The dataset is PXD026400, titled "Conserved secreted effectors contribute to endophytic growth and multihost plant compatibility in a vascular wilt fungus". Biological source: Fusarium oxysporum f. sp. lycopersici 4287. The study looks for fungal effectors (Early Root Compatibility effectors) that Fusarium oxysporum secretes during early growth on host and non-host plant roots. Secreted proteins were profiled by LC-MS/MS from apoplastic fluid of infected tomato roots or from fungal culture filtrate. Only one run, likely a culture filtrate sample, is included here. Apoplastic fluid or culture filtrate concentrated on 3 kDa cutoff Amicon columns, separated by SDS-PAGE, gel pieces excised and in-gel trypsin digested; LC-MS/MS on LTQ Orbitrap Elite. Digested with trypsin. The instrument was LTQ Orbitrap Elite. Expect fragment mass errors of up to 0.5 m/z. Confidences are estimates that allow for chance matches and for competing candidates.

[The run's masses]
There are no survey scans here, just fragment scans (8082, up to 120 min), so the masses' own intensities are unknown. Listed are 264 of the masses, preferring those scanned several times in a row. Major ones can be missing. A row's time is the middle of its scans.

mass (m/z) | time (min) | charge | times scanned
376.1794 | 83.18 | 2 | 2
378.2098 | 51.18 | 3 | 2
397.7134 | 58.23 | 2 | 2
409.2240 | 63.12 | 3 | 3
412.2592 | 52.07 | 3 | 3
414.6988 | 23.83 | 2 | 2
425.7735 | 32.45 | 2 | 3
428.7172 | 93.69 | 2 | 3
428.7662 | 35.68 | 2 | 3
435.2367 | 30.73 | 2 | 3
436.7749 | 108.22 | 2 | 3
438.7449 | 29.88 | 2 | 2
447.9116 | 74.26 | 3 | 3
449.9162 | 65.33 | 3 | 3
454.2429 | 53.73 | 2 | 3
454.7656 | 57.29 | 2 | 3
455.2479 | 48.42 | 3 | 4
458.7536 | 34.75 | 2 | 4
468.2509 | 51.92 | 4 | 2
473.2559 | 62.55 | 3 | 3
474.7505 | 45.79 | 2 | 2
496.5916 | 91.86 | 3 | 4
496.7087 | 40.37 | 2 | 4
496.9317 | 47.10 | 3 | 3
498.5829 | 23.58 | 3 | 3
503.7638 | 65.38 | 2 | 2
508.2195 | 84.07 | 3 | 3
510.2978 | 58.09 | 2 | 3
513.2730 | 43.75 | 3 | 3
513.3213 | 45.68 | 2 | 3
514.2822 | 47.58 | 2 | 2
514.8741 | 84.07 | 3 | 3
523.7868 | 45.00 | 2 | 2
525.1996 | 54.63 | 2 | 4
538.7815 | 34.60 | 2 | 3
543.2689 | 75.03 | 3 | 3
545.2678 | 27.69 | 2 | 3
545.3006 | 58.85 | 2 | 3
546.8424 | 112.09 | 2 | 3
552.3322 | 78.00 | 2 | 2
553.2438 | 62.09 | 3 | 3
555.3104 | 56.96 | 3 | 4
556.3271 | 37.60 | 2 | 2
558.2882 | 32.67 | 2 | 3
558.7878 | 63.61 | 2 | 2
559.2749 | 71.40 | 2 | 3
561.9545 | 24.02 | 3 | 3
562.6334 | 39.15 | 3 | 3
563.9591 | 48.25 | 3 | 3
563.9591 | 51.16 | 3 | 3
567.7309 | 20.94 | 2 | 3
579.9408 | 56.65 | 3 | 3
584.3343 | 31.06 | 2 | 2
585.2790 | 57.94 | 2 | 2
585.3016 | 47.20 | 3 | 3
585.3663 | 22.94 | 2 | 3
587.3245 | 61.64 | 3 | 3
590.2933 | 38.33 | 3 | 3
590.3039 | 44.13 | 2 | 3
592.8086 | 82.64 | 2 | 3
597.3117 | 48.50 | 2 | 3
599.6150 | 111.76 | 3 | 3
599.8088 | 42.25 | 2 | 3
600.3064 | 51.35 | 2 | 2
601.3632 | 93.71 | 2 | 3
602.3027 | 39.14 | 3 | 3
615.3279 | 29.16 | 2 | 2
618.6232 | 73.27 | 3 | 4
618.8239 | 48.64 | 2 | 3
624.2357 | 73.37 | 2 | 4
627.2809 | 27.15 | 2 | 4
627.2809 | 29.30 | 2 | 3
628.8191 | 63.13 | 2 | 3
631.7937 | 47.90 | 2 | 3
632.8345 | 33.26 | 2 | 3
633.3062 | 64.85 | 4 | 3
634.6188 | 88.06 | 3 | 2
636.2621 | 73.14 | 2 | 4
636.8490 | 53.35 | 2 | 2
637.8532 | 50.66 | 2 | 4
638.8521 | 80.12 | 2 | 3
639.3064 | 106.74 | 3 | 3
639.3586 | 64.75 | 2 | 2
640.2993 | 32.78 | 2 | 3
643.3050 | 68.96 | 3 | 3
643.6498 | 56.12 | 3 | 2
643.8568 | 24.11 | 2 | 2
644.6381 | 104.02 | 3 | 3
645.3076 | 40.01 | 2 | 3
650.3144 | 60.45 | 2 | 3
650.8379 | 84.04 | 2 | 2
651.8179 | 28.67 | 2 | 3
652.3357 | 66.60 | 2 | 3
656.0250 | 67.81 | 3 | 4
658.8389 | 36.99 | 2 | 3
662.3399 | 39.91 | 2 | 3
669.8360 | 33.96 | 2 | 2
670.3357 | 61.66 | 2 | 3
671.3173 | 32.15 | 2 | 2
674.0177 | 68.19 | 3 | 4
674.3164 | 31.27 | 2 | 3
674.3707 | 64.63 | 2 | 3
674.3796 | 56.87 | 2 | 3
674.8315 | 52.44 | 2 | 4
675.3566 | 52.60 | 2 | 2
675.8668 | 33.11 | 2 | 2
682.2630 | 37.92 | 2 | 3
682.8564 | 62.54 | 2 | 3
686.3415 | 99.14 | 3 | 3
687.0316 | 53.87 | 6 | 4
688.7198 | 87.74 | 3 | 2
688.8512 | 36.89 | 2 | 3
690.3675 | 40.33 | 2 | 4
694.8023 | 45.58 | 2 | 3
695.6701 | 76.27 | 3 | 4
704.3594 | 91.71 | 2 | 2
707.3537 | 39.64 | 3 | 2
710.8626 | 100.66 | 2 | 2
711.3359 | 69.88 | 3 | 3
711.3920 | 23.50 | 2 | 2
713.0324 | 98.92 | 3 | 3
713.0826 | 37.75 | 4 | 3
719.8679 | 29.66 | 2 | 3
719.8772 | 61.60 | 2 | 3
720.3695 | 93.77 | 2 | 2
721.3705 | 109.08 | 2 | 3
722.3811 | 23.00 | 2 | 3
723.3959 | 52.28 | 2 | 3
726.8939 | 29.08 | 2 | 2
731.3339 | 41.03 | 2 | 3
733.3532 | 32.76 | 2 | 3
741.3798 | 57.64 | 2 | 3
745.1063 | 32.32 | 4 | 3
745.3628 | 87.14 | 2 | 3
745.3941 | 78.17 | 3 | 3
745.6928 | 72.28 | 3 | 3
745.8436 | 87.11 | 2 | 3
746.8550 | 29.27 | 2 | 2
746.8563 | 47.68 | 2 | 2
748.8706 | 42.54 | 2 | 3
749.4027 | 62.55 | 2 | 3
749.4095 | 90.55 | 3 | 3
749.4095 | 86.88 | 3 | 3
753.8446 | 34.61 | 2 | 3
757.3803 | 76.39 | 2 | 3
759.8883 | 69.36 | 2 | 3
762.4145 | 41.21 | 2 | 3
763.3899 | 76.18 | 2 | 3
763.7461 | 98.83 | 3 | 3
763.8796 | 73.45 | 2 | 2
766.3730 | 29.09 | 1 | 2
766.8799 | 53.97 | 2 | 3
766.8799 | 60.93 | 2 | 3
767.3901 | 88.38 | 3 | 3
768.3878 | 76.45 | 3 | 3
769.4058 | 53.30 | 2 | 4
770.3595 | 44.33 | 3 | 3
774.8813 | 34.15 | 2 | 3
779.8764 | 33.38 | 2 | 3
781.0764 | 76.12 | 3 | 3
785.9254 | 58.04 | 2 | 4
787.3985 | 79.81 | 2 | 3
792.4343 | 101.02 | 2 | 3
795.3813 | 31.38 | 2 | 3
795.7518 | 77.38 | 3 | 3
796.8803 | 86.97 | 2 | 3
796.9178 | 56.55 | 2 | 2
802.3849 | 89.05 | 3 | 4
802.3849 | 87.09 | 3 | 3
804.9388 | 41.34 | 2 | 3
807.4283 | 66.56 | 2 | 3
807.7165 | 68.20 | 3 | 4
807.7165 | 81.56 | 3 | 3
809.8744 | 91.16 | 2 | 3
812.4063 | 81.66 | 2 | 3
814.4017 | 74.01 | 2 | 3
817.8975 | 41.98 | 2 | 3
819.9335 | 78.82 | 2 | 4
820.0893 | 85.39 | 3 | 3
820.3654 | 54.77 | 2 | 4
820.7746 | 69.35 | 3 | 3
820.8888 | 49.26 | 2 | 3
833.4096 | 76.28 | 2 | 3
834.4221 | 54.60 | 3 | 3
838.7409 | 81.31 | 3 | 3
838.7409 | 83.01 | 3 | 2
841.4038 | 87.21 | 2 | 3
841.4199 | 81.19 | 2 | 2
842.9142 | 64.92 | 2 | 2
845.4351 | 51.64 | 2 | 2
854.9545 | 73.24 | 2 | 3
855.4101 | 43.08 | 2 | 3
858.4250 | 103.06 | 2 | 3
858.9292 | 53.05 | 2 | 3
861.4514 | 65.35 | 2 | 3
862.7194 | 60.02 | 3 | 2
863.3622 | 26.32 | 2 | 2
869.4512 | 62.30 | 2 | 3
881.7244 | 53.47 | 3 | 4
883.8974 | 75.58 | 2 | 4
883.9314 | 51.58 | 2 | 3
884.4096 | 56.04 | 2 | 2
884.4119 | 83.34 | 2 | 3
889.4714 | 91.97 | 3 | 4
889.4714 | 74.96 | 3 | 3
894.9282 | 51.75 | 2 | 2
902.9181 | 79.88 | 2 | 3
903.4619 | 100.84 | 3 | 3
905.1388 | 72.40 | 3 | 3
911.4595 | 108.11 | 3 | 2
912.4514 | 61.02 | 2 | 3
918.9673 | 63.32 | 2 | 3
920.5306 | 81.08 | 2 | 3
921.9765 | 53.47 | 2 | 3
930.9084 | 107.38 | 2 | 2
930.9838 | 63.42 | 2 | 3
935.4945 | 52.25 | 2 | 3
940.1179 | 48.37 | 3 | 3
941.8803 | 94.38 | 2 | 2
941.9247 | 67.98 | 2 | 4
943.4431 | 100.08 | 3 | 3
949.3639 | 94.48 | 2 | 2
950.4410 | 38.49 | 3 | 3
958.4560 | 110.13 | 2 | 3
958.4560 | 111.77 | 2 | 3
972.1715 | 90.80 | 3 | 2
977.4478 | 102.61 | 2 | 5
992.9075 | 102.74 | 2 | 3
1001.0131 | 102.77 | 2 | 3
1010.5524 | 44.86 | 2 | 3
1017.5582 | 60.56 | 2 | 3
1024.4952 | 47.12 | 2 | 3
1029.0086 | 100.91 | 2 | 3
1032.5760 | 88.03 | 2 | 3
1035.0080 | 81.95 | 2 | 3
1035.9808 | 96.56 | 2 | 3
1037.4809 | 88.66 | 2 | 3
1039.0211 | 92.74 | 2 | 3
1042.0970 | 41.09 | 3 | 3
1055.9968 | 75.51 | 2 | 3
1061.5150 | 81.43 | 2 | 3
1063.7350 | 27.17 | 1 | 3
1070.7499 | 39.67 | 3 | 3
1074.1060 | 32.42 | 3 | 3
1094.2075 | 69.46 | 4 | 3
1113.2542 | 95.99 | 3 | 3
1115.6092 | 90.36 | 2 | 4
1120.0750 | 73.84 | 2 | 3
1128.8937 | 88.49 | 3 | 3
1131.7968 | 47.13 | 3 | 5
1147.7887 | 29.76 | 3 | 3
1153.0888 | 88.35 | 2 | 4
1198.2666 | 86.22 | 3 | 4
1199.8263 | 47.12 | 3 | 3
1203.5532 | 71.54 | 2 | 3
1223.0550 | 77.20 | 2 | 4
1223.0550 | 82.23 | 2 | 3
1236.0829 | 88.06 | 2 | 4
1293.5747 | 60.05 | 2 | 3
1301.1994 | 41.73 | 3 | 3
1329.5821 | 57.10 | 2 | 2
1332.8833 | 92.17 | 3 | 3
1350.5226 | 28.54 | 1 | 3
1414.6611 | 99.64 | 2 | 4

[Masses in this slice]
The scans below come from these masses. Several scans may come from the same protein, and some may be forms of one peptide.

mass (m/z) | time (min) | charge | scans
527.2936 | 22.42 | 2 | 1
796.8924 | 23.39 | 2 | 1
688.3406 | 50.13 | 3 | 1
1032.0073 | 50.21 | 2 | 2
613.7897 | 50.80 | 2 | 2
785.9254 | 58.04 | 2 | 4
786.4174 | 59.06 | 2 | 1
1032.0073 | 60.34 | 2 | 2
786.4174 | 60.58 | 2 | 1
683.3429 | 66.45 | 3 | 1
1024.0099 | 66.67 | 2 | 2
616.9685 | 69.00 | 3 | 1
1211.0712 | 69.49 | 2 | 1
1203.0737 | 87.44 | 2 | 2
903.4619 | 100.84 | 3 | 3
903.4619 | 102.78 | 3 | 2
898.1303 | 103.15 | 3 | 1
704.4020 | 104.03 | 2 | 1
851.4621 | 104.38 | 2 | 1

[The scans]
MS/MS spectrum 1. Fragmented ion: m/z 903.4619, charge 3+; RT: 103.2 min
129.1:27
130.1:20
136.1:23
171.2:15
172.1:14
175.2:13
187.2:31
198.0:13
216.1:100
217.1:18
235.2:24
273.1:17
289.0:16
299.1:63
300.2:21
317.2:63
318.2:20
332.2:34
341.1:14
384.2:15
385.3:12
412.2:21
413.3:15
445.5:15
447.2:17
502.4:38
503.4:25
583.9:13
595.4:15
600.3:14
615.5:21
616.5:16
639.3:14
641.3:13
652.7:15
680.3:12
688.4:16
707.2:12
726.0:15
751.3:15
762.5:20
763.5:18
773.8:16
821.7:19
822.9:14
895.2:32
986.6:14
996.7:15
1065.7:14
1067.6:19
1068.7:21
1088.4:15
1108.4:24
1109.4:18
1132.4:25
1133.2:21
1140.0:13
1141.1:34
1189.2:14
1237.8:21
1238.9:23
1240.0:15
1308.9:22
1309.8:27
Suggested sequence: TNTISGTSM(ox)ASPHVAGLAAYFLGLGQK (confidence 98%)
Source protein: Cuticle-degrading protease (FOXG_12263, A0A0J9VNU2)
Ion assignments:
- immonium Y, 136.1
- b2, 216.1
- b3, 317.2
- y3, 332.2
- b4-18, 412.2
- y4, 445.5
- y5, 502.4
- y6, 615.5
- b8 or y7, 762.5
- y16(2+) or b17(2+), 821.7
- y9, 996.7
- y10, 1067.6
- y23(2+), 1140.0
- b24(2+), 1189.2
- y12, 1237.8
- y13, 1308.9

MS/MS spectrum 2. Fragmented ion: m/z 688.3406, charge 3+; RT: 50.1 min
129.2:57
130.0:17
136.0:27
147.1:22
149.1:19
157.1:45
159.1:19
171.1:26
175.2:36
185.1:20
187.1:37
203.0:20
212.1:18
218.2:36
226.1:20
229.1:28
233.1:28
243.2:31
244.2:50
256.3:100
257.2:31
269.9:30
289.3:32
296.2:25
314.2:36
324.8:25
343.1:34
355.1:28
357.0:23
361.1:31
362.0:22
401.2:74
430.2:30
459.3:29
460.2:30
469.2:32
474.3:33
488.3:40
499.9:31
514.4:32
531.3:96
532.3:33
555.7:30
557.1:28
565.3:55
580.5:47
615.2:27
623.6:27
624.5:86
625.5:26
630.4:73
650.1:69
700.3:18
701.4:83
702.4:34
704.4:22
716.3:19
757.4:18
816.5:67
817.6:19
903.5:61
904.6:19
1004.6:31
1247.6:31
Suggested sequence: GVVVNM(ox)SLGGETSDAVNQAAK (confidence 99%)
Source protein: Cuticle-degrading protease (FOXG_12263, A0A0J9VNU2)
Ion assignments:
- a2 or y1-18, 129.2
- y1, 147.1
- b2, 157.1
- y2, 218.2
- b3, 256.3
- y3, 289.3
- y5, 531.3
- y5 iso1, 532.3
- y13(2+) or b13(2+), 624.5
- y6, 630.4
- y7, 701.4
- y7 iso1, 702.4
- y8 or b8, 816.5
- y9, 903.5
- y10, 1004.6
- y13 or b13, 1247.6

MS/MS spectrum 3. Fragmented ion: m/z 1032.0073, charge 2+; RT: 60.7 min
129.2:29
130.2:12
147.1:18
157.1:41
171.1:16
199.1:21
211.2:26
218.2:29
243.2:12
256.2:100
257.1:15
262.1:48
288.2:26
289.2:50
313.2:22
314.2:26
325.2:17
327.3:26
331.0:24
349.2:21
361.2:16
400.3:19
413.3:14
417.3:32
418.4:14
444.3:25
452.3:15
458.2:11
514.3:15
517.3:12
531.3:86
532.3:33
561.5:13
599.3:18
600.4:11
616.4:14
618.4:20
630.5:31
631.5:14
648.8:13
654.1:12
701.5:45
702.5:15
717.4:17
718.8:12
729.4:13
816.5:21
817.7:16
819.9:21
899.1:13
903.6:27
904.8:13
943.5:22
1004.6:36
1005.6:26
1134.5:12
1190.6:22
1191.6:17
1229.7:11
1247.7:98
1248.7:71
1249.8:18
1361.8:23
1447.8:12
The same neutral mass as scan 2, in a different charge state, but 11 min later. The peaks in common include scan 2's y1, y2, y3, y5, y6, y7, y9 and y10.
Suggested sequence: GVVVNM(ox)SLGGETSDAVNQAAK (confidence 99%)
Source protein: Cuticle-degrading protease (FOXG_12263, A0A0J9VNU2)
Ion assignments:
- a2 or y1-18, 129.2
- y1, 147.1
- b2, 157.1
- y2, 218.2
- b3, 256.2
- y3, 289.2
- a4, 327.3
- y4-17, 400.3
- y4, 417.3
- b5-17, 452.3
- y5-17, 514.3
- y5, 531.3
- y5 iso1, 532.3
- b6-17, 599.3
- b6, 616.4
- y6, 630.5
- y6 iso1, 631.5
- y7, 701.5
- y7 iso1, 702.5
- y8 or b8, 816.5
- y9, 903.6
- y9 iso1, 904.8
- y10, 1004.6
- y10 iso1, 1005.6
- y12, 1190.6
- y12 iso1, 1191.6
- b13-18 or y13-18, 1229.7
- y13, 1247.7
- y13 iso1, 1248.7
- y15, 1447.8

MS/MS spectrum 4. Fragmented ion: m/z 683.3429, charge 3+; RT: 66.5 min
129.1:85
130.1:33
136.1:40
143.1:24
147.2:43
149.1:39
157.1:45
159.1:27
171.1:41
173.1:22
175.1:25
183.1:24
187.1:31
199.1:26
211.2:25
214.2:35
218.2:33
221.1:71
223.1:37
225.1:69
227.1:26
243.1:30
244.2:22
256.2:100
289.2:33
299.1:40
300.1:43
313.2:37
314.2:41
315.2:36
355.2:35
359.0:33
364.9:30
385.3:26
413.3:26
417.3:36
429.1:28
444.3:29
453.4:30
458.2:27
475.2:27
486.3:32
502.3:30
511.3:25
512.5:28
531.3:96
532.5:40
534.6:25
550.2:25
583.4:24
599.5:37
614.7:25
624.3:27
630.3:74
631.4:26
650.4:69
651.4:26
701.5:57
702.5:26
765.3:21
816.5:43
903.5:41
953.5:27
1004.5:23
Suggested sequence: GVVVNMSLGGETSDAVNQAAK picked at isotope +1 (confidence 90%) or GVVVN(deam)MSLGGETSDAVNQAAK (confidence 5%)
Source protein: Cuticle-degrading protease (FOXG_12263, A0A0J9VNU2)
Ion assignments for the leading candidate:
- a2 or y1-18, 129.1
- y1, 147.2
- b2, 157.1
- y2, 218.2
- b3, 256.2
- y3, 289.2
- b4, 355.2
- y4, 417.3
- b10(2+), 458.2
- y5, 531.3
- y5 iso1, 532.5
- b6-17, 583.4
- y13(2+), 624.3
- y6, 630.3
- y6 iso1, 631.4
- y7, 701.5
- y7 iso1, 702.5
- y8, 816.5
- y9, 903.5
- y10, 1004.5

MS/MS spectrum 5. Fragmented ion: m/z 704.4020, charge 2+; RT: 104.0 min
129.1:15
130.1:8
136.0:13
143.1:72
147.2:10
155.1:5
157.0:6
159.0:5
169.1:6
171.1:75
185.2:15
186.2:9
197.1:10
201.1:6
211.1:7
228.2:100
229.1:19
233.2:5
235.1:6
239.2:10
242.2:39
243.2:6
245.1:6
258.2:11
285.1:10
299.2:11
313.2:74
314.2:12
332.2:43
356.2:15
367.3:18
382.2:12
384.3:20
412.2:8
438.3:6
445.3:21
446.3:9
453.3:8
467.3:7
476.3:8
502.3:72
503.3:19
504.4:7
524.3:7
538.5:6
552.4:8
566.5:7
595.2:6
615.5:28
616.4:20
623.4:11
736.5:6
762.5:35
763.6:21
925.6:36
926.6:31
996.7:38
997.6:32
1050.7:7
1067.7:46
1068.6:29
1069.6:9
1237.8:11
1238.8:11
Compared with scan 1, the neutral mass is about 1300.57 Da lighter. The peaks in common include that scan's y3, y4, y5, y6, y9, y10 and y12.
Suggested sequence: VAGLAAYFLGLGQK (confidence 99%)
Source protein: Cuticle-degrading protease (FOXG_12263, A0A0J9VNU2)
Ion assignments:
- y1-18, 129.1
- immonium Y, 136.0
- a2, 143.1
- y1, 147.2
- b2, 171.1
- b3-17, 211.1
- b3, 228.2
- y2-17, 258.2
- a4, 313.2
- y3, 332.2
- a5, 384.3
- b5, 412.2
- y4, 445.3
- y4 iso1, 446.3
- y5, 502.3
- y5 iso1, 503.3
- y6, 615.5
- y7, 762.5
- y7 iso1, 763.6
- y8, 925.6
- y9, 996.7
- y10-17, 1050.7
- y10, 1067.7
- y10 iso1, 1068.6
- y12, 1237.8

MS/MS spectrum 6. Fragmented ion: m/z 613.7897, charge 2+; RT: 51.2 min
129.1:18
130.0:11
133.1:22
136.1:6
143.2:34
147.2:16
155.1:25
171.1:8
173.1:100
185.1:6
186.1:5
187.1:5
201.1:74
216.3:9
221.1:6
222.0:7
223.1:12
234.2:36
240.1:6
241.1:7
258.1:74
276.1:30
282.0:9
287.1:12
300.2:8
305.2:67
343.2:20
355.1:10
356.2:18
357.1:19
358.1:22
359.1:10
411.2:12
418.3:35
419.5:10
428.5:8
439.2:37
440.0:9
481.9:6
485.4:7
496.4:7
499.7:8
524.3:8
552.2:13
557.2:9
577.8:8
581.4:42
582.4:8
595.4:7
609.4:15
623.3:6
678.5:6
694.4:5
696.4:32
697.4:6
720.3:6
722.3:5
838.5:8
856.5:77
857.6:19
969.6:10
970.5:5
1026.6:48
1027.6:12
Suggested sequence: AEGLC(cam)DYIASK (confidence 99%)
Source protein: Cuticle-degrading protease (FOXG_12263, A0A0J9VNU2)
Ion assignments:
- y1-18, 129.1
- immonium Y, 136.1
- y1, 147.2
- a2, 173.1
- b2, 201.1
- y2-18, 216.3
- y2, 234.2
- b3-18, 240.1
- b3-17, 241.1
- b3, 258.1
- y3, 305.2
- a4, 343.2
- y4, 418.3
- y4 iso1, 419.5
- y8(2+), 485.4
- y5, 581.4
- y5 iso1, 582.4
- y6-18, 678.5
- y6, 696.4
- y6 iso1, 697.4
- y7-18, 838.5
- y7, 856.5
- y7 iso1, 857.6
- y8, 969.6
- y8 iso1, 970.5
- y9, 1026.6
- y9 iso1, 1027.6

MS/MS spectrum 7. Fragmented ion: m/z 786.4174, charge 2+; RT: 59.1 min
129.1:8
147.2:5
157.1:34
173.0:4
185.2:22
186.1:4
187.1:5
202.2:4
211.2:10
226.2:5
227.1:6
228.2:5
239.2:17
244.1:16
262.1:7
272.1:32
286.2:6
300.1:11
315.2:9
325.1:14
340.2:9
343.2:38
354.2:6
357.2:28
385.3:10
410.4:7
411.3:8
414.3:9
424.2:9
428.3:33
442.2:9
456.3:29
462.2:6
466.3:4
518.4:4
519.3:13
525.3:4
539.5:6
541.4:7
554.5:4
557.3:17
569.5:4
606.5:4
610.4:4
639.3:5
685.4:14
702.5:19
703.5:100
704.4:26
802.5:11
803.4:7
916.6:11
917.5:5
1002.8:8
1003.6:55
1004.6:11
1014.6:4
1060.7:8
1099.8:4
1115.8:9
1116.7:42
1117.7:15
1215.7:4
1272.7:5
Suggested sequence: ALDGVISNVPSGTVN(deam)K (confidence 98%)
Source protein: Cuticle-degrading protease (FOXG_12263, A0A0J9VNU2)
Ion assignments:
- y1-18, 129.1
- y1, 147.2
- a2, 157.1
- b2, 185.2
- y2-18, 244.1
- a3, 272.1
- b3, 300.1
- b4-17, 340.2
- y3-18, 343.2
- b4, 357.2
- a5, 428.3
- b5, 456.3
- y4, 462.2
- y5, 519.3
- a6, 541.4
- b6, 569.5
- y6, 606.5
- y7-18 or y14-18(2+), 685.4
- y7, 703.5
- y7 iso1, 704.4
- y8, 802.5
- y8 iso1, 803.4
- y9, 916.6
- y9 iso1, 917.5
- y10, 1003.6
- y10 iso1, 1004.6
- y11, 1116.7
- y11 iso1, 1117.7
- y12, 1215.7
- y13, 1272.7

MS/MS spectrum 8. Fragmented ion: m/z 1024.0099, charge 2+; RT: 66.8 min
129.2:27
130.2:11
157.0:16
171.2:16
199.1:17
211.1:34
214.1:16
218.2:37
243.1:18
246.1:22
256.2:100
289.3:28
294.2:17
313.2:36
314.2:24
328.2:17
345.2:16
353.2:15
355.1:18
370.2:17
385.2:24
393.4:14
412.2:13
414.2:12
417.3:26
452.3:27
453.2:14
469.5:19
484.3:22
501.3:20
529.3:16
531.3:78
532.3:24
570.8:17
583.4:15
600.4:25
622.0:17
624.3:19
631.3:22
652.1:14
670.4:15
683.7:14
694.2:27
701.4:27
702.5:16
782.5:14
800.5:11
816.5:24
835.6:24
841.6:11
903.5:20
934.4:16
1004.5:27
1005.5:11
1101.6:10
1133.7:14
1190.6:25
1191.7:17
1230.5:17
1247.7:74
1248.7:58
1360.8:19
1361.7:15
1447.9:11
Relative to scan 2, the neutral mass is about 15.99 Da lighter. The peaks in common include scan 2's b2, b3, y2, y3, y5, y7, y9 and y10.
Suggested sequence: GVVVNMSLGGETSDAVNQAAK (confidence 99%)
Source protein: Cuticle-degrading protease (FOXG_12263, A0A0J9VNU2)
Ion assignments:
- a2 or y1-18, 129.2
- b2, 157.0
- y2, 218.2
- b3, 256.2
- y3, 289.3
- y4, 417.3
- b5-17, 452.3
- y5, 531.3
- y5 iso1, 532.3
- b6-17, 583.4
- b6, 600.4
- y13(2+), 624.3
- b7-17, 670.4
- y7, 701.4
- b8-18, 782.5
- b8, 800.5
- y8, 816.5
- y9, 903.5
- y10, 1004.5
- y10 iso1, 1005.5
- y11, 1133.7
- y12, 1190.6
- y12 iso1, 1191.7
- y13, 1247.7
- y13 iso1, 1248.7
- y14, 1360.8
- y14 iso1, 1361.7
- y15, 1447.9

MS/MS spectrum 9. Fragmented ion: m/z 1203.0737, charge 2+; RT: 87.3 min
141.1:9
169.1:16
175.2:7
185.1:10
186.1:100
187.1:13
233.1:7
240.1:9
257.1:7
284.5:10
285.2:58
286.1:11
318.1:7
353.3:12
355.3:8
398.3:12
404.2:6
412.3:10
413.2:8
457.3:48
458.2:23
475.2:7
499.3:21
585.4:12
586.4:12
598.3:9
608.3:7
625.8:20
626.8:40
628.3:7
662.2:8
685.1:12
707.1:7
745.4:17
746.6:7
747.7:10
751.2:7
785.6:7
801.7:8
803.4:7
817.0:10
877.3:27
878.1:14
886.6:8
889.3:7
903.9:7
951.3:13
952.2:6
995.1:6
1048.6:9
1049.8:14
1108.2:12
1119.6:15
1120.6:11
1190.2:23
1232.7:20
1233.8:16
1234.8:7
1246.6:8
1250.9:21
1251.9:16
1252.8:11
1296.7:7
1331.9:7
Suggested sequence: VLGDDGSGTNSAVIAGMDFVSGHAK (confidence 90%)
Source protein: Cuticle-degrading protease (FOXG_12263, A0A0J9VNU2)
Ion assignments:
- a2, 185.1
- y3, 355.3
- y4, 412.3
- y5, 499.3
- y6, 598.3
- y7, 745.4
- y10, 1048.6
- y11, 1119.6
- y11 iso1, 1120.6
- y12, 1232.7
- y12 iso1, 1233.8
- y13, 1331.9

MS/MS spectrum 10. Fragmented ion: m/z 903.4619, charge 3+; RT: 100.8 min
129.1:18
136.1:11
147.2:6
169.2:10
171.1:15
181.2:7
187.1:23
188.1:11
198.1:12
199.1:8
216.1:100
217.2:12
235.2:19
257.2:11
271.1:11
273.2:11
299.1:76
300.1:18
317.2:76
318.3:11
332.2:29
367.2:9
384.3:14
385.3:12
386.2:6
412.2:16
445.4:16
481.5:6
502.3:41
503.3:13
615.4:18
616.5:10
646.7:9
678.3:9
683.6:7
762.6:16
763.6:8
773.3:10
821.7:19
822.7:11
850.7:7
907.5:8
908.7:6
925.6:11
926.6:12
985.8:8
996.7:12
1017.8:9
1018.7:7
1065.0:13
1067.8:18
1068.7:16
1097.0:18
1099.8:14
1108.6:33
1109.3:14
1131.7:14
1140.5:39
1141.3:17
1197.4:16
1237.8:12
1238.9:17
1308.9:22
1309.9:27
Same precursor as scan 1, but 2 min earlier. Shared peaks include that scan's y3, y4, y5, y6, y9, y10, y12 and y13.
Suggested sequence: TNTISGTSM(ox)ASPHVAGLAAYFLGLGQK (confidence 98%)
Source protein: Cuticle-degrading protease (FOXG_12263, A0A0J9VNU2)
Ion assignments:
- y1-18, 129.1
- immonium Y, 136.1
- y1, 147.2
- b2-18, 198.1
- b2, 216.1
- y2-18, 257.2
- b3-18, 299.1
- b3, 317.2
- y3, 332.2
- b4-18, 412.2
- y4, 445.4
- y5, 502.3
- y5 iso1, 503.3
- y6, 615.4
- y6 iso1, 616.5
- y7, 762.6
- y7 iso1, 763.6
- y15(2+), 773.3
- y16(2+) or b17(2+), 821.7
- y8-18, 907.5
- y8, 925.6
- y9, 996.7
- y20(2+), 1017.8
- y10, 1067.8
- y22(2+), 1097.0
- y23(2+), 1140.5
- y12, 1237.8
- y13, 1308.9

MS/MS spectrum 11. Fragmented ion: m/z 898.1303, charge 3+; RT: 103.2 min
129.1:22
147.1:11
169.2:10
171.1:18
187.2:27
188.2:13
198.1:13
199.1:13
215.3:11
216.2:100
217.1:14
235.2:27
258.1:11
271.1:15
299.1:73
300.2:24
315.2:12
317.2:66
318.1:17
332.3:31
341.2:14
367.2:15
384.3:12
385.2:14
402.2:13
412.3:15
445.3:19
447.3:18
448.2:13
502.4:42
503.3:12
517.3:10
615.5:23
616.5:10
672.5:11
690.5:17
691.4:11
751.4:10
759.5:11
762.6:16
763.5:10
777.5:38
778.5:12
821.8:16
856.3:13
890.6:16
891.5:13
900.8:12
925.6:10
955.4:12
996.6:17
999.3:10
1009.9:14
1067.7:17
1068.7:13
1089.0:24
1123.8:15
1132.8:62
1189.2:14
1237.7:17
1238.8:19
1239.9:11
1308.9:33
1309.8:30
Against scan 1, this peptide measures about 15.99 Da lighter. Recurring here: that scan's y3, y4, y5, y6, y9, y10, y12 and y13.
Suggested sequence: TNTISGTSMASPHVAGLAAYFLGLGQK (confidence 99%)
Source protein: Cuticle-degrading protease (FOXG_12263, A0A0J9VNU2)
Ion assignments:
- y1, 147.1
- b2-18, 198.1
- b2, 216.2
- b3-18, 299.1
- b3, 317.2
- y3, 332.3
- b4-18, 412.3
- y4, 445.3
- y5, 502.4
- y5 iso1, 503.3
- b5, 517.3
- y6, 615.5
- y6 iso1, 616.5
- y7, 762.6
- y7 iso1, 763.5
- y16(2+), 821.8
- y18(2+), 900.8
- y8, 925.6
- y9, 996.6
- y20(2+), 1009.9
- y10, 1067.7
- y10 iso1, 1068.7
- y12, 1237.7
- y13, 1308.9
- y13 iso1, 1309.8

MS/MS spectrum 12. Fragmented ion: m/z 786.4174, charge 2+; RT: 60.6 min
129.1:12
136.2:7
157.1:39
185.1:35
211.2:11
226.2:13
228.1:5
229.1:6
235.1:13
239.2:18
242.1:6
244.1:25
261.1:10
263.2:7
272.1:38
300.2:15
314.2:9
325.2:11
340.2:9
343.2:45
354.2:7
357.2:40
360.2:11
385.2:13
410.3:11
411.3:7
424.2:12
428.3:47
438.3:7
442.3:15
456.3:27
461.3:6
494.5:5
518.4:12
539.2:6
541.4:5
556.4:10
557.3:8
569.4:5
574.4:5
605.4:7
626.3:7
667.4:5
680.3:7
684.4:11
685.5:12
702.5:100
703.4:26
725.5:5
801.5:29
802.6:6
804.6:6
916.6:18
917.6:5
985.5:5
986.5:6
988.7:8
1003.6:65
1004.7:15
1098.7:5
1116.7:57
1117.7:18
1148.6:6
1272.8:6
The same precursor as scan 7, but 2 min later. A modification may sit on another residue here, which would move the fragments between the two sites. Recurring here: scan 7's b3, b4, b5, b6, y9, y10, y11 and y13.
Suggested sequence: ALDGVISN(deam)VPSGTVNK (confidence 98%)
Source protein: Cuticle-degrading protease (FOXG_12263, A0A0J9VNU2)
Ion assignments:
- y1-18, 129.1
- a2, 157.1
- b2, 185.1
- y2-17, 244.1
- y2, 261.1
- a3, 272.1
- b3, 300.2
- b4-17, 340.2
- b4, 357.2
- y3, 360.2
- a5, 428.3
- b5-18, 438.3
- b5, 456.3
- y4, 461.3
- y5, 518.4
- a6, 541.4
- b6, 569.4
- y6, 605.4
- y7-18, 684.4
- y7-17 or y14-18(2+), 685.5
- y7, 702.5
- y7 iso1, 703.4
- y8, 801.5
- y8 iso1, 802.6
- y9, 916.6
- y9 iso1, 917.6
- y10-18, 985.5
- y10-17, 986.5
- y10, 1003.6
- y10 iso1, 1004.7
- y11-18, 1098.7
- y11, 1116.7
- y11 iso1, 1117.7
- y13, 1272.8

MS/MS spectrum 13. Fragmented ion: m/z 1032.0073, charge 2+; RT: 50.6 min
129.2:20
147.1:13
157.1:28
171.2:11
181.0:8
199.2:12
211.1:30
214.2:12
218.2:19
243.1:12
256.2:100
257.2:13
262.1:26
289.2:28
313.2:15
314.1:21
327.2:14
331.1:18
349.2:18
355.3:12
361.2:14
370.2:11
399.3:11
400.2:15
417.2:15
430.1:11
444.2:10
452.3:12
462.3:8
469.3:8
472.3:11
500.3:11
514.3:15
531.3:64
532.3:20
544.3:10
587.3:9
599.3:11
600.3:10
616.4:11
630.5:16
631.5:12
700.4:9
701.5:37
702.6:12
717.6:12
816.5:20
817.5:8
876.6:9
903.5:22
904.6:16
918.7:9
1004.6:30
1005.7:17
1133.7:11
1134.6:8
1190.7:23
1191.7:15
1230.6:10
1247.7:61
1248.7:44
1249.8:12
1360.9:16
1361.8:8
The same precursor as scan 3, but 10 min earlier. Recurring here: scan 3's y4, y5, y6, y7, y9, y10, y12 and y13.
Suggested sequence: GVVVNM(ox)SLGGETSDAVNQAAK (confidence 99%)
Source protein: Cuticle-degrading protease (FOXG_12263, A0A0J9VNU2)
Ion assignments:
- a2 or y1-18, 129.2
- y1, 147.1
- b2, 157.1
- y2, 218.2
- b3, 256.2
- y3, 289.2
- b4, 355.3
- y4-18, 399.3
- y4, 417.2
- b5-17, 452.3
- b5, 469.3
- y5, 531.3
- y5 iso1, 532.3
- b6-17, 599.3
- b6, 616.4
- y6, 630.5
- y7, 701.5
- y7 iso1, 702.6
- y8 or b8, 816.5
- y9, 903.5
- y9 iso1, 904.6
- y10, 1004.6
- y10 iso1, 1005.7
- y11, 1133.7
- y11 iso1, 1134.6
- y12, 1190.7
- y12 iso1, 1191.7
- b13-17 or y13-17, 1230.6
- y13, 1247.7
- y13 iso1, 1248.7
- y14, 1360.9
- y14 iso1, 1361.8

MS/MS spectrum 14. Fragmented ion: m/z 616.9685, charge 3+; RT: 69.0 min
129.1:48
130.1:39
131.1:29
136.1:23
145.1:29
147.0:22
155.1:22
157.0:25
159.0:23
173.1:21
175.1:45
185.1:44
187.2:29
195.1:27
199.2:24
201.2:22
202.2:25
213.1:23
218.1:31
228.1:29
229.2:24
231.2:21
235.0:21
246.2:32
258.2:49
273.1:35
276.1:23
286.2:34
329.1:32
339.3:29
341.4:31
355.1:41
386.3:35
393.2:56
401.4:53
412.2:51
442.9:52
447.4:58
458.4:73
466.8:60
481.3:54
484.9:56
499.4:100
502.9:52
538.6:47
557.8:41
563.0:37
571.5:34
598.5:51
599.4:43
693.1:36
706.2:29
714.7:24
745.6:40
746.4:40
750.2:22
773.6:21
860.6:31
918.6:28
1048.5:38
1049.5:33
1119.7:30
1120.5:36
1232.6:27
Against scan 9, the neutral mass is about 556.25 Da lighter. Shared peaks include scan 9's y3, y4, y5, y6, y10, y11 and y12.
Suggested sequence: SGTNSAVIAGMDFVSGHAK (confidence 99%)
Source protein: Cuticle-degrading protease (FOXG_12263, A0A0J9VNU2)
Ion assignments:
- y1-18, 129.1
- b2, 145.1
- y1, 147.0
- y2-17, 201.2
- y2 or a3, 218.1
- b3-18, 228.1
- b3, 246.2
- y3, 355.1
- b9(2+), 401.4
- y4, 412.2
- b5, 447.4
- y5, 499.4
- y6, 598.5
- y7 or y15(2+), 745.6
- y8, 860.6
- y10, 1048.5
- y11, 1119.7
- y12, 1232.6

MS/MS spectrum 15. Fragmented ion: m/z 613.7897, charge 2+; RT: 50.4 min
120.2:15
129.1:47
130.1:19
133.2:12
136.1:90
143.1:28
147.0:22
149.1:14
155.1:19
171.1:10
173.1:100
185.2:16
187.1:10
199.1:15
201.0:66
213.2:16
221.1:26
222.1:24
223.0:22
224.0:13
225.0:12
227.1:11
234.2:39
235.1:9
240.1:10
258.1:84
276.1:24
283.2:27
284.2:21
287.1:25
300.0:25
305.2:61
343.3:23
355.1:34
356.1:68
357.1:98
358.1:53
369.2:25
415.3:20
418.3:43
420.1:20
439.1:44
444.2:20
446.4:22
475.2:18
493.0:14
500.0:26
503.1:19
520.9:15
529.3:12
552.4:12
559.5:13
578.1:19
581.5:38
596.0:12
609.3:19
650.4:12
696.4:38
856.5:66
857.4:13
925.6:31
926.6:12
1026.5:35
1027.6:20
Same precursor as scan 6. The peaks in common include that scan's y1, y2, y3, y4, y5, y6, y7 and y9.
Suggested sequence: AEGLC(cam)DYIASK (confidence 99%)
Source protein: Cuticle-degrading protease (FOXG_12263, A0A0J9VNU2)
Ion assignments:
- y1-18, 129.1
- immonium Y, 136.1
- y1, 147.0
- a2, 173.1
- b2, 201.0
- y2, 234.2
- b3-18, 240.1
- b3, 258.1
- y3, 305.2
- a4, 343.3
- y4, 418.3
- y5, 581.5
- y6, 696.4
- y7, 856.5
- y7 iso1, 857.4
- y9, 1026.5
- y9 iso1, 1027.6

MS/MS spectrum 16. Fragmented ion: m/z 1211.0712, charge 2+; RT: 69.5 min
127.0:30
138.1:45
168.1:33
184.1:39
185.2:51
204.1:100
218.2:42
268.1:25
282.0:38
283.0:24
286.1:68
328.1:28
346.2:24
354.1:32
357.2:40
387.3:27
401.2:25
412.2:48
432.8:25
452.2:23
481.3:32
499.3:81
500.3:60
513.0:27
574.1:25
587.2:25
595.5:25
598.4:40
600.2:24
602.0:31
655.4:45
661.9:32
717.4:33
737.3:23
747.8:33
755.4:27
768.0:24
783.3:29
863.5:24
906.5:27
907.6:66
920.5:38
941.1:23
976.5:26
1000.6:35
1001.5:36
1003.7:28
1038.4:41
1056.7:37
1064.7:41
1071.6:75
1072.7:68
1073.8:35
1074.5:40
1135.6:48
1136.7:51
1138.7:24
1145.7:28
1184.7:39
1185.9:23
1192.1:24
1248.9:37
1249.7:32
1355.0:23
Compared with scan 9, this peptide measures about 16.00 Da heavier. Shared peaks include scan 9's y4, y5 and y6. Moved by the same mass: that scan's y10 to 1064.7, y11 to 1135.6.
Suggested sequence: VLGDDGSGTNSAVIAGM(ox)DFVSGHAK (confidence 90%)
Source protein: Cuticle-degrading protease (FOXG_12263, A0A0J9VNU2)
Ion assignments:
- a2, 185.2
- y2, 218.2
- y4, 412.2
- y5, 499.3
- y6, 598.4
- y10, 1064.7
- b12, 1074.5
- y11, 1135.6

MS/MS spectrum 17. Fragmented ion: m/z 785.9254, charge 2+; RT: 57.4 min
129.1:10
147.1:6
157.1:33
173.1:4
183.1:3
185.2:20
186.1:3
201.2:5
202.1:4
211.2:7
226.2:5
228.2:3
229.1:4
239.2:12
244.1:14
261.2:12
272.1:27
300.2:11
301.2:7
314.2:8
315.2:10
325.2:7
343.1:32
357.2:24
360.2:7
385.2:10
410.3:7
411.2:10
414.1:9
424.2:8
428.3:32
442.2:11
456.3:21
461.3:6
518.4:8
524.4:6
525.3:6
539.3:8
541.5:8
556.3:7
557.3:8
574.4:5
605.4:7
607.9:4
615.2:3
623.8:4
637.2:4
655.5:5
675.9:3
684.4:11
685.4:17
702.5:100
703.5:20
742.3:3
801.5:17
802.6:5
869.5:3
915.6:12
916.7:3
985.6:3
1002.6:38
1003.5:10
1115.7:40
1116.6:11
Relative to scan 7, this peptide measures about 0.98 Da lighter. Shared peaks include scan 7's b2, b3, b4, b5 and y1.
Suggested sequence: ALDGVISNVPSGTVNK (confidence 99%)
Source protein: Cuticle-degrading protease (FOXG_12263, A0A0J9VNU2)
Ion assignments:
- y1-18, 129.1
- y1, 147.1
- a2, 157.1
- b2, 185.2
- y2-17, 244.1
- y2, 261.2
- a3, 272.1
- b3, 300.2
- b4, 357.2
- y3, 360.2
- a5, 428.3
- b5, 456.3
- y4, 461.3
- y5, 518.4
- a6, 541.5
- y6, 605.4
- y12(2+), 607.9
- y7-18, 684.4
- y7-17, 685.4
- y7, 702.5
- y7 iso1, 703.5
- y8, 801.5
- y8 iso1, 802.6
- b9, 869.5
- y9, 915.6
- y9 iso1, 916.7
- y10-17, 985.6
- y10, 1002.6
- y10 iso1, 1003.5
- y11, 1115.7
- y11 iso1, 1116.6

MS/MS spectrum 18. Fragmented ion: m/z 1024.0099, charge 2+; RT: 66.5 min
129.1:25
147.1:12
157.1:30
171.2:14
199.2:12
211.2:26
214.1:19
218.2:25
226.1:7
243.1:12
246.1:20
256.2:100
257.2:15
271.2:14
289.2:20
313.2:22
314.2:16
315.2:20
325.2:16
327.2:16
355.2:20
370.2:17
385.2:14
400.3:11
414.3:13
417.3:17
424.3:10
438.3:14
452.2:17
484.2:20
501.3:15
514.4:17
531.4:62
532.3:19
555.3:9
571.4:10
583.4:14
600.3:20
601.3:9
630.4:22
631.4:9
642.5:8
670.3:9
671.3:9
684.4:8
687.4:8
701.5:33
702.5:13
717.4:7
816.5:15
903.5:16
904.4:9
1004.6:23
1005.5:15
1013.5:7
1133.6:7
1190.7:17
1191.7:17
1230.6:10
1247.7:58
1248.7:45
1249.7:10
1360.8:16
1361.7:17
Same precursor as scan 8 and at about the same time. Recurring here: that scan's y7, y8, y9, y10, y11, y12, y13 and y14.
Suggested sequence: GVVVNMSLGGETSDAVNQAAK (confidence 99%)
Source protein: Cuticle-degrading protease (FOXG_12263, A0A0J9VNU2)
Ion assignments:
- a2 or y1-18, 129.1
- y1, 147.1
- b2, 157.1
- y2, 218.2
- b3, 256.2
- y3-18, 271.2
- y3, 289.2
- a4, 327.2
- b4, 355.2
- y4-17, 400.3
- y4, 417.3
- b5-17, 452.2
- y5, 531.4
- y5 iso1, 532.3
- b6-17, 583.4
- b6, 600.3
- b6 iso1, 601.3
- y6, 630.4
- y6 iso1, 631.4
- y7-17, 684.4
- b7, 687.4
- y7, 701.5
- y7 iso1, 702.5
- y8, 816.5
- y9, 903.5
- y9 iso1, 904.4
- y10, 1004.6
- y10 iso1, 1005.5
- y11, 1133.6
- y12, 1190.7
- y13-17, 1230.6
- y13, 1247.7
- y13 iso1, 1248.7
- y14, 1360.8
- y14 iso1, 1361.7

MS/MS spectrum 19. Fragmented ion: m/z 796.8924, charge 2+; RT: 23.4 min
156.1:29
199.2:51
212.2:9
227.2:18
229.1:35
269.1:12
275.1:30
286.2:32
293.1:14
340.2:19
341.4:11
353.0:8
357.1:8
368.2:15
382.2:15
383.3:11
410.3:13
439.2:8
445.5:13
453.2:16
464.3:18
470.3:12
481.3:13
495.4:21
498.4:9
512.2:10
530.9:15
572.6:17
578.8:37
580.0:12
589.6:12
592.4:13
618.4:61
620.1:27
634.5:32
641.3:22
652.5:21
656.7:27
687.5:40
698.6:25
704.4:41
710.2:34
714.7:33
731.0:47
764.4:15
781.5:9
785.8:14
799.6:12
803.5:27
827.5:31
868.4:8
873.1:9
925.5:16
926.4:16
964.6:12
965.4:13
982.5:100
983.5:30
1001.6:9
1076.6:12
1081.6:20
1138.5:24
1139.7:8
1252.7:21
Suggested sequence: LINNGVGGSNSSSIHH (confidence 99%)
Source protein: Cuticle-degrading protease (FOXG_12263, A0A0J9VNU2)
Ion assignments:
- y1, 156.1
- a2, 199.2
- b2, 227.2
- y2-18, 275.1
- y2, 293.1
- b3, 341.4
- b5-17, 495.4
- b5, 512.2
- y7-17, 764.4
- y7, 781.5
- y8, 868.4
- y9, 925.5
- y10-17, 965.4
- y10, 982.5
- y10 iso1, 983.5
- y11, 1081.6
- y12, 1138.5
- y12 iso1, 1139.7
- y13, 1252.7

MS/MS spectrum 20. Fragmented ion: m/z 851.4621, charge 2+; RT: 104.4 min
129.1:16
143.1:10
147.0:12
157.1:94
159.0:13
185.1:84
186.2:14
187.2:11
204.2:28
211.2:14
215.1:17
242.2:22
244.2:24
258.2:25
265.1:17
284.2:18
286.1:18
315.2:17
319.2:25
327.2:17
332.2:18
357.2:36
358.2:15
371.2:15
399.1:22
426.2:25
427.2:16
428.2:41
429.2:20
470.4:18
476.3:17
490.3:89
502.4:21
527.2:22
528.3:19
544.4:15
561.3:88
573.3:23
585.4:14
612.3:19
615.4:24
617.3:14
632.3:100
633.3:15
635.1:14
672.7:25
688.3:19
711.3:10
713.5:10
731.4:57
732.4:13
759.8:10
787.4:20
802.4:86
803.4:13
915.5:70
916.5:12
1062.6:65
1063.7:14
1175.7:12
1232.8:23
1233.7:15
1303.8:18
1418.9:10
Suggested sequence: AIVDAGLFLAVAAGNDGK (confidence 99%)
Source protein: Cuticle-degrading protease (FOXG_12263, A0A0J9VNU2)
Ion assignments:
- y1-18, 129.1
- y1, 147.0
- a2, 157.1
- b2, 185.1
- y2, 204.2
- b3, 284.2
- y3, 319.2
- a4, 371.2
- b4, 399.1
- b5, 470.4
- y5, 490.3
- b6, 527.2
- y6, 561.3
- a7, 612.3
- y7-17, 615.4
- y7, 632.3
- y7 iso1, 633.3
- y8-18, 713.5
- y8, 731.4
- y8 iso1, 732.4
- b8, 787.4
- y9, 802.4
- y9 iso1, 803.4
- y10, 915.5
- y10 iso1, 916.5
- y11, 1062.6
- y11 iso1, 1063.7
- y12, 1175.7
- y13, 1232.8
- y13 iso1, 1233.7
- y14, 1303.8
- y15, 1418.9

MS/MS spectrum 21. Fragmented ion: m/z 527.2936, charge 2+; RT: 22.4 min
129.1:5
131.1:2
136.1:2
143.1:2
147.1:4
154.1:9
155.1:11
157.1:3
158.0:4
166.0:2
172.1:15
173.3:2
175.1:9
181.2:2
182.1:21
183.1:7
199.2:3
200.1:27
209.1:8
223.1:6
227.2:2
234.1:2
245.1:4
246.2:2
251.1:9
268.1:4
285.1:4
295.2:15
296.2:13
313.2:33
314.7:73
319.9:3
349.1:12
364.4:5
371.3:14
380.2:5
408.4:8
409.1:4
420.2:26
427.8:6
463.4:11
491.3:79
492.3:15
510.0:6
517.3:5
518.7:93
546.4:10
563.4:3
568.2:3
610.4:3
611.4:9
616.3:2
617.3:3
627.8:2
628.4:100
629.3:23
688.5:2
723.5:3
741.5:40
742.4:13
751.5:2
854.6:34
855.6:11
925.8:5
Suggested sequence: QALLHAASSR (confidence 99%)
Source protein: Uncharacterized protein (FOXG_02499, A0A0J9UF68)
Ion assignments:
- y1-18, 157.1
- a2, 172.1
- y1, 175.1
- b2-18, 182.1
- b2, 200.1
- y2-17, 245.1
- b3-18, 295.2
- b3, 313.2
- y6(2+), 314.7
- y3, 349.1
- y7(2+), 371.3
- b4-18, 408.4
- y4, 420.2
- y8(2+), 427.8
- y9(2+), 463.4
- y5, 491.3
- y5 iso1, 492.3
- parent-18(2+), 518.7
- b5-17, 546.4
- b5, 563.4
- y6-18, 610.4
- b6-17, 617.3
- y6, 628.4
- y6 iso1, 629.3
- y7-18, 723.5
- y7, 741.5
- y7 iso1, 742.4
- y8, 854.6
- y8 iso1, 855.6

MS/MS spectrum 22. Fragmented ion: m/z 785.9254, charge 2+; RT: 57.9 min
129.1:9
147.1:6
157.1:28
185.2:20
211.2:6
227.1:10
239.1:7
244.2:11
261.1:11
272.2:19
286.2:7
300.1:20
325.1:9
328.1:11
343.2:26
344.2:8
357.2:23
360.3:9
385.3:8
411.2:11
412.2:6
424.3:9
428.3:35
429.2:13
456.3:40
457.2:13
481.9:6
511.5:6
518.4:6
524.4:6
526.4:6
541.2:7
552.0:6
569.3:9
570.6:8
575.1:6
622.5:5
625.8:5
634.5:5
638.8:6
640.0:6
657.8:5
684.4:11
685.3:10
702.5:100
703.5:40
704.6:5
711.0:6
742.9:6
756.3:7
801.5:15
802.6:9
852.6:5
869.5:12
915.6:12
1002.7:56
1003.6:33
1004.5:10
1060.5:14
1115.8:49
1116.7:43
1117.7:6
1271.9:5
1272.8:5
The same precursor as scan 17. The peaks in common include scan 17's y2, y3, y5, y7, y8, y9, y10 and y11.
Suggested sequence: ALDGVISNVPSGTVNK (confidence 99%)
Source protein: Cuticle-degrading protease (FOXG_12263, A0A0J9VNU2)
Ion assignments:
- y1-18, 129.1
- y1, 147.1
- a2, 157.1
- b2, 185.2
- y2-17, 244.2
- y2, 261.1
- a3, 272.2
- b3, 300.1
- y3-17, 343.2
- b4, 357.2
- y3, 360.3
- a5, 428.3
- b5, 456.3
- b5 iso1, 457.2
- y5, 518.4
- b6, 569.3
- y7-18, 684.4
- y7, 702.5
- y7 iso1, 703.5
- y8, 801.5
- y8 iso1, 802.6
- b9-17, 852.6
- b9, 869.5
- y9, 915.6
- y10, 1002.7
- y10 iso1, 1003.6
- y11, 1115.8
- y11 iso1, 1116.7
- y13, 1271.9
- y13 iso1, 1272.8

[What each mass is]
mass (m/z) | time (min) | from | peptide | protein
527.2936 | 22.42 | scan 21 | QALLHAASSR | Uncharacterized protein (A0A0J9UF68)
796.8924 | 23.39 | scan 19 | LINNGVGGSNSSSIHH | Cuticle-degrading protease (A0A0J9VNU2)
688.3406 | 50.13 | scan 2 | GVVVNM(ox)SLGGETSDAVNQAAK | Cuticle-degrading protease (A0A0J9VNU2)
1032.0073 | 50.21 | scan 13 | GVVVNM(ox)SLGGETSDAVNQAAK | Cuticle-degrading protease (A0A0J9VNU2)
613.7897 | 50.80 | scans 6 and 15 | AEGLC(cam)DYIASK | Cuticle-degrading protease (A0A0J9VNU2)
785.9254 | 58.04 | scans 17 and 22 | ALDGVISNVPSGTVNK | Cuticle-degrading protease (A0A0J9VNU2)
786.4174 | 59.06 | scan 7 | ALDGVISNVPSGTVN(deam)K | Cuticle-degrading protease (A0A0J9VNU2)
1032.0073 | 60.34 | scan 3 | GVVVNM(ox)SLGGETSDAVNQAAK | Cuticle-degrading protease (A0A0J9VNU2)
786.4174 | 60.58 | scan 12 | ALDGVISN(deam)VPSGTVNK | Cuticle-degrading protease (A0A0J9VNU2)
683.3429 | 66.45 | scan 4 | GVVVNMSLGGETSDAVNQAAK picked at isotope +1 | Cuticle-degrading protease (A0A0J9VNU2)
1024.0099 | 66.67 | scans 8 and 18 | GVVVNMSLGGETSDAVNQAAK | Cuticle-degrading protease (A0A0J9VNU2)
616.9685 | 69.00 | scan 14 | SGTNSAVIAGMDFVSGHAK | Cuticle-degrading protease (A0A0J9VNU2)
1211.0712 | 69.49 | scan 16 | VLGDDGSGTNSAVIAGM(ox)DFVSGHAK | Cuticle-degrading protease (A0A0J9VNU2)
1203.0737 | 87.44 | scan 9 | VLGDDGSGTNSAVIAGMDFVSGHAK | Cuticle-degrading protease (A0A0J9VNU2)
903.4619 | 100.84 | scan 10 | TNTISGTSM(ox)ASPHVAGLAAYFLGLGQK | Cuticle-degrading protease (A0A0J9VNU2)
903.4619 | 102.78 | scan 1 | TNTISGTSM(ox)ASPHVAGLAAYFLGLGQK | Cuticle-degrading protease (A0A0J9VNU2)
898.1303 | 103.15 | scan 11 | TNTISGTSMASPHVAGLAAYFLGLGQK | Cuticle-degrading protease (A0A0J9VNU2)
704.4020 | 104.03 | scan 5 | VAGLAAYFLGLGQK | Cuticle-degrading protease (A0A0J9VNU2)
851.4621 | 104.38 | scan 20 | AIVDAGLFLAVAAGNDGK | Cuticle-degrading protease (A0A0J9VNU2)

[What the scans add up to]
- Scans 1, 2, 3, 4, 5, 6, 7, 8, 9, 10, 11, 12, 13, 14, 15, 16, 17, 18, 19, 20 and 22: 9 peptides of Cuticle-degrading protease (FOXG_12263, A0A0J9VNU2). These scans cover residues 206-230, 237-275 and 328-397 of its 397 residues.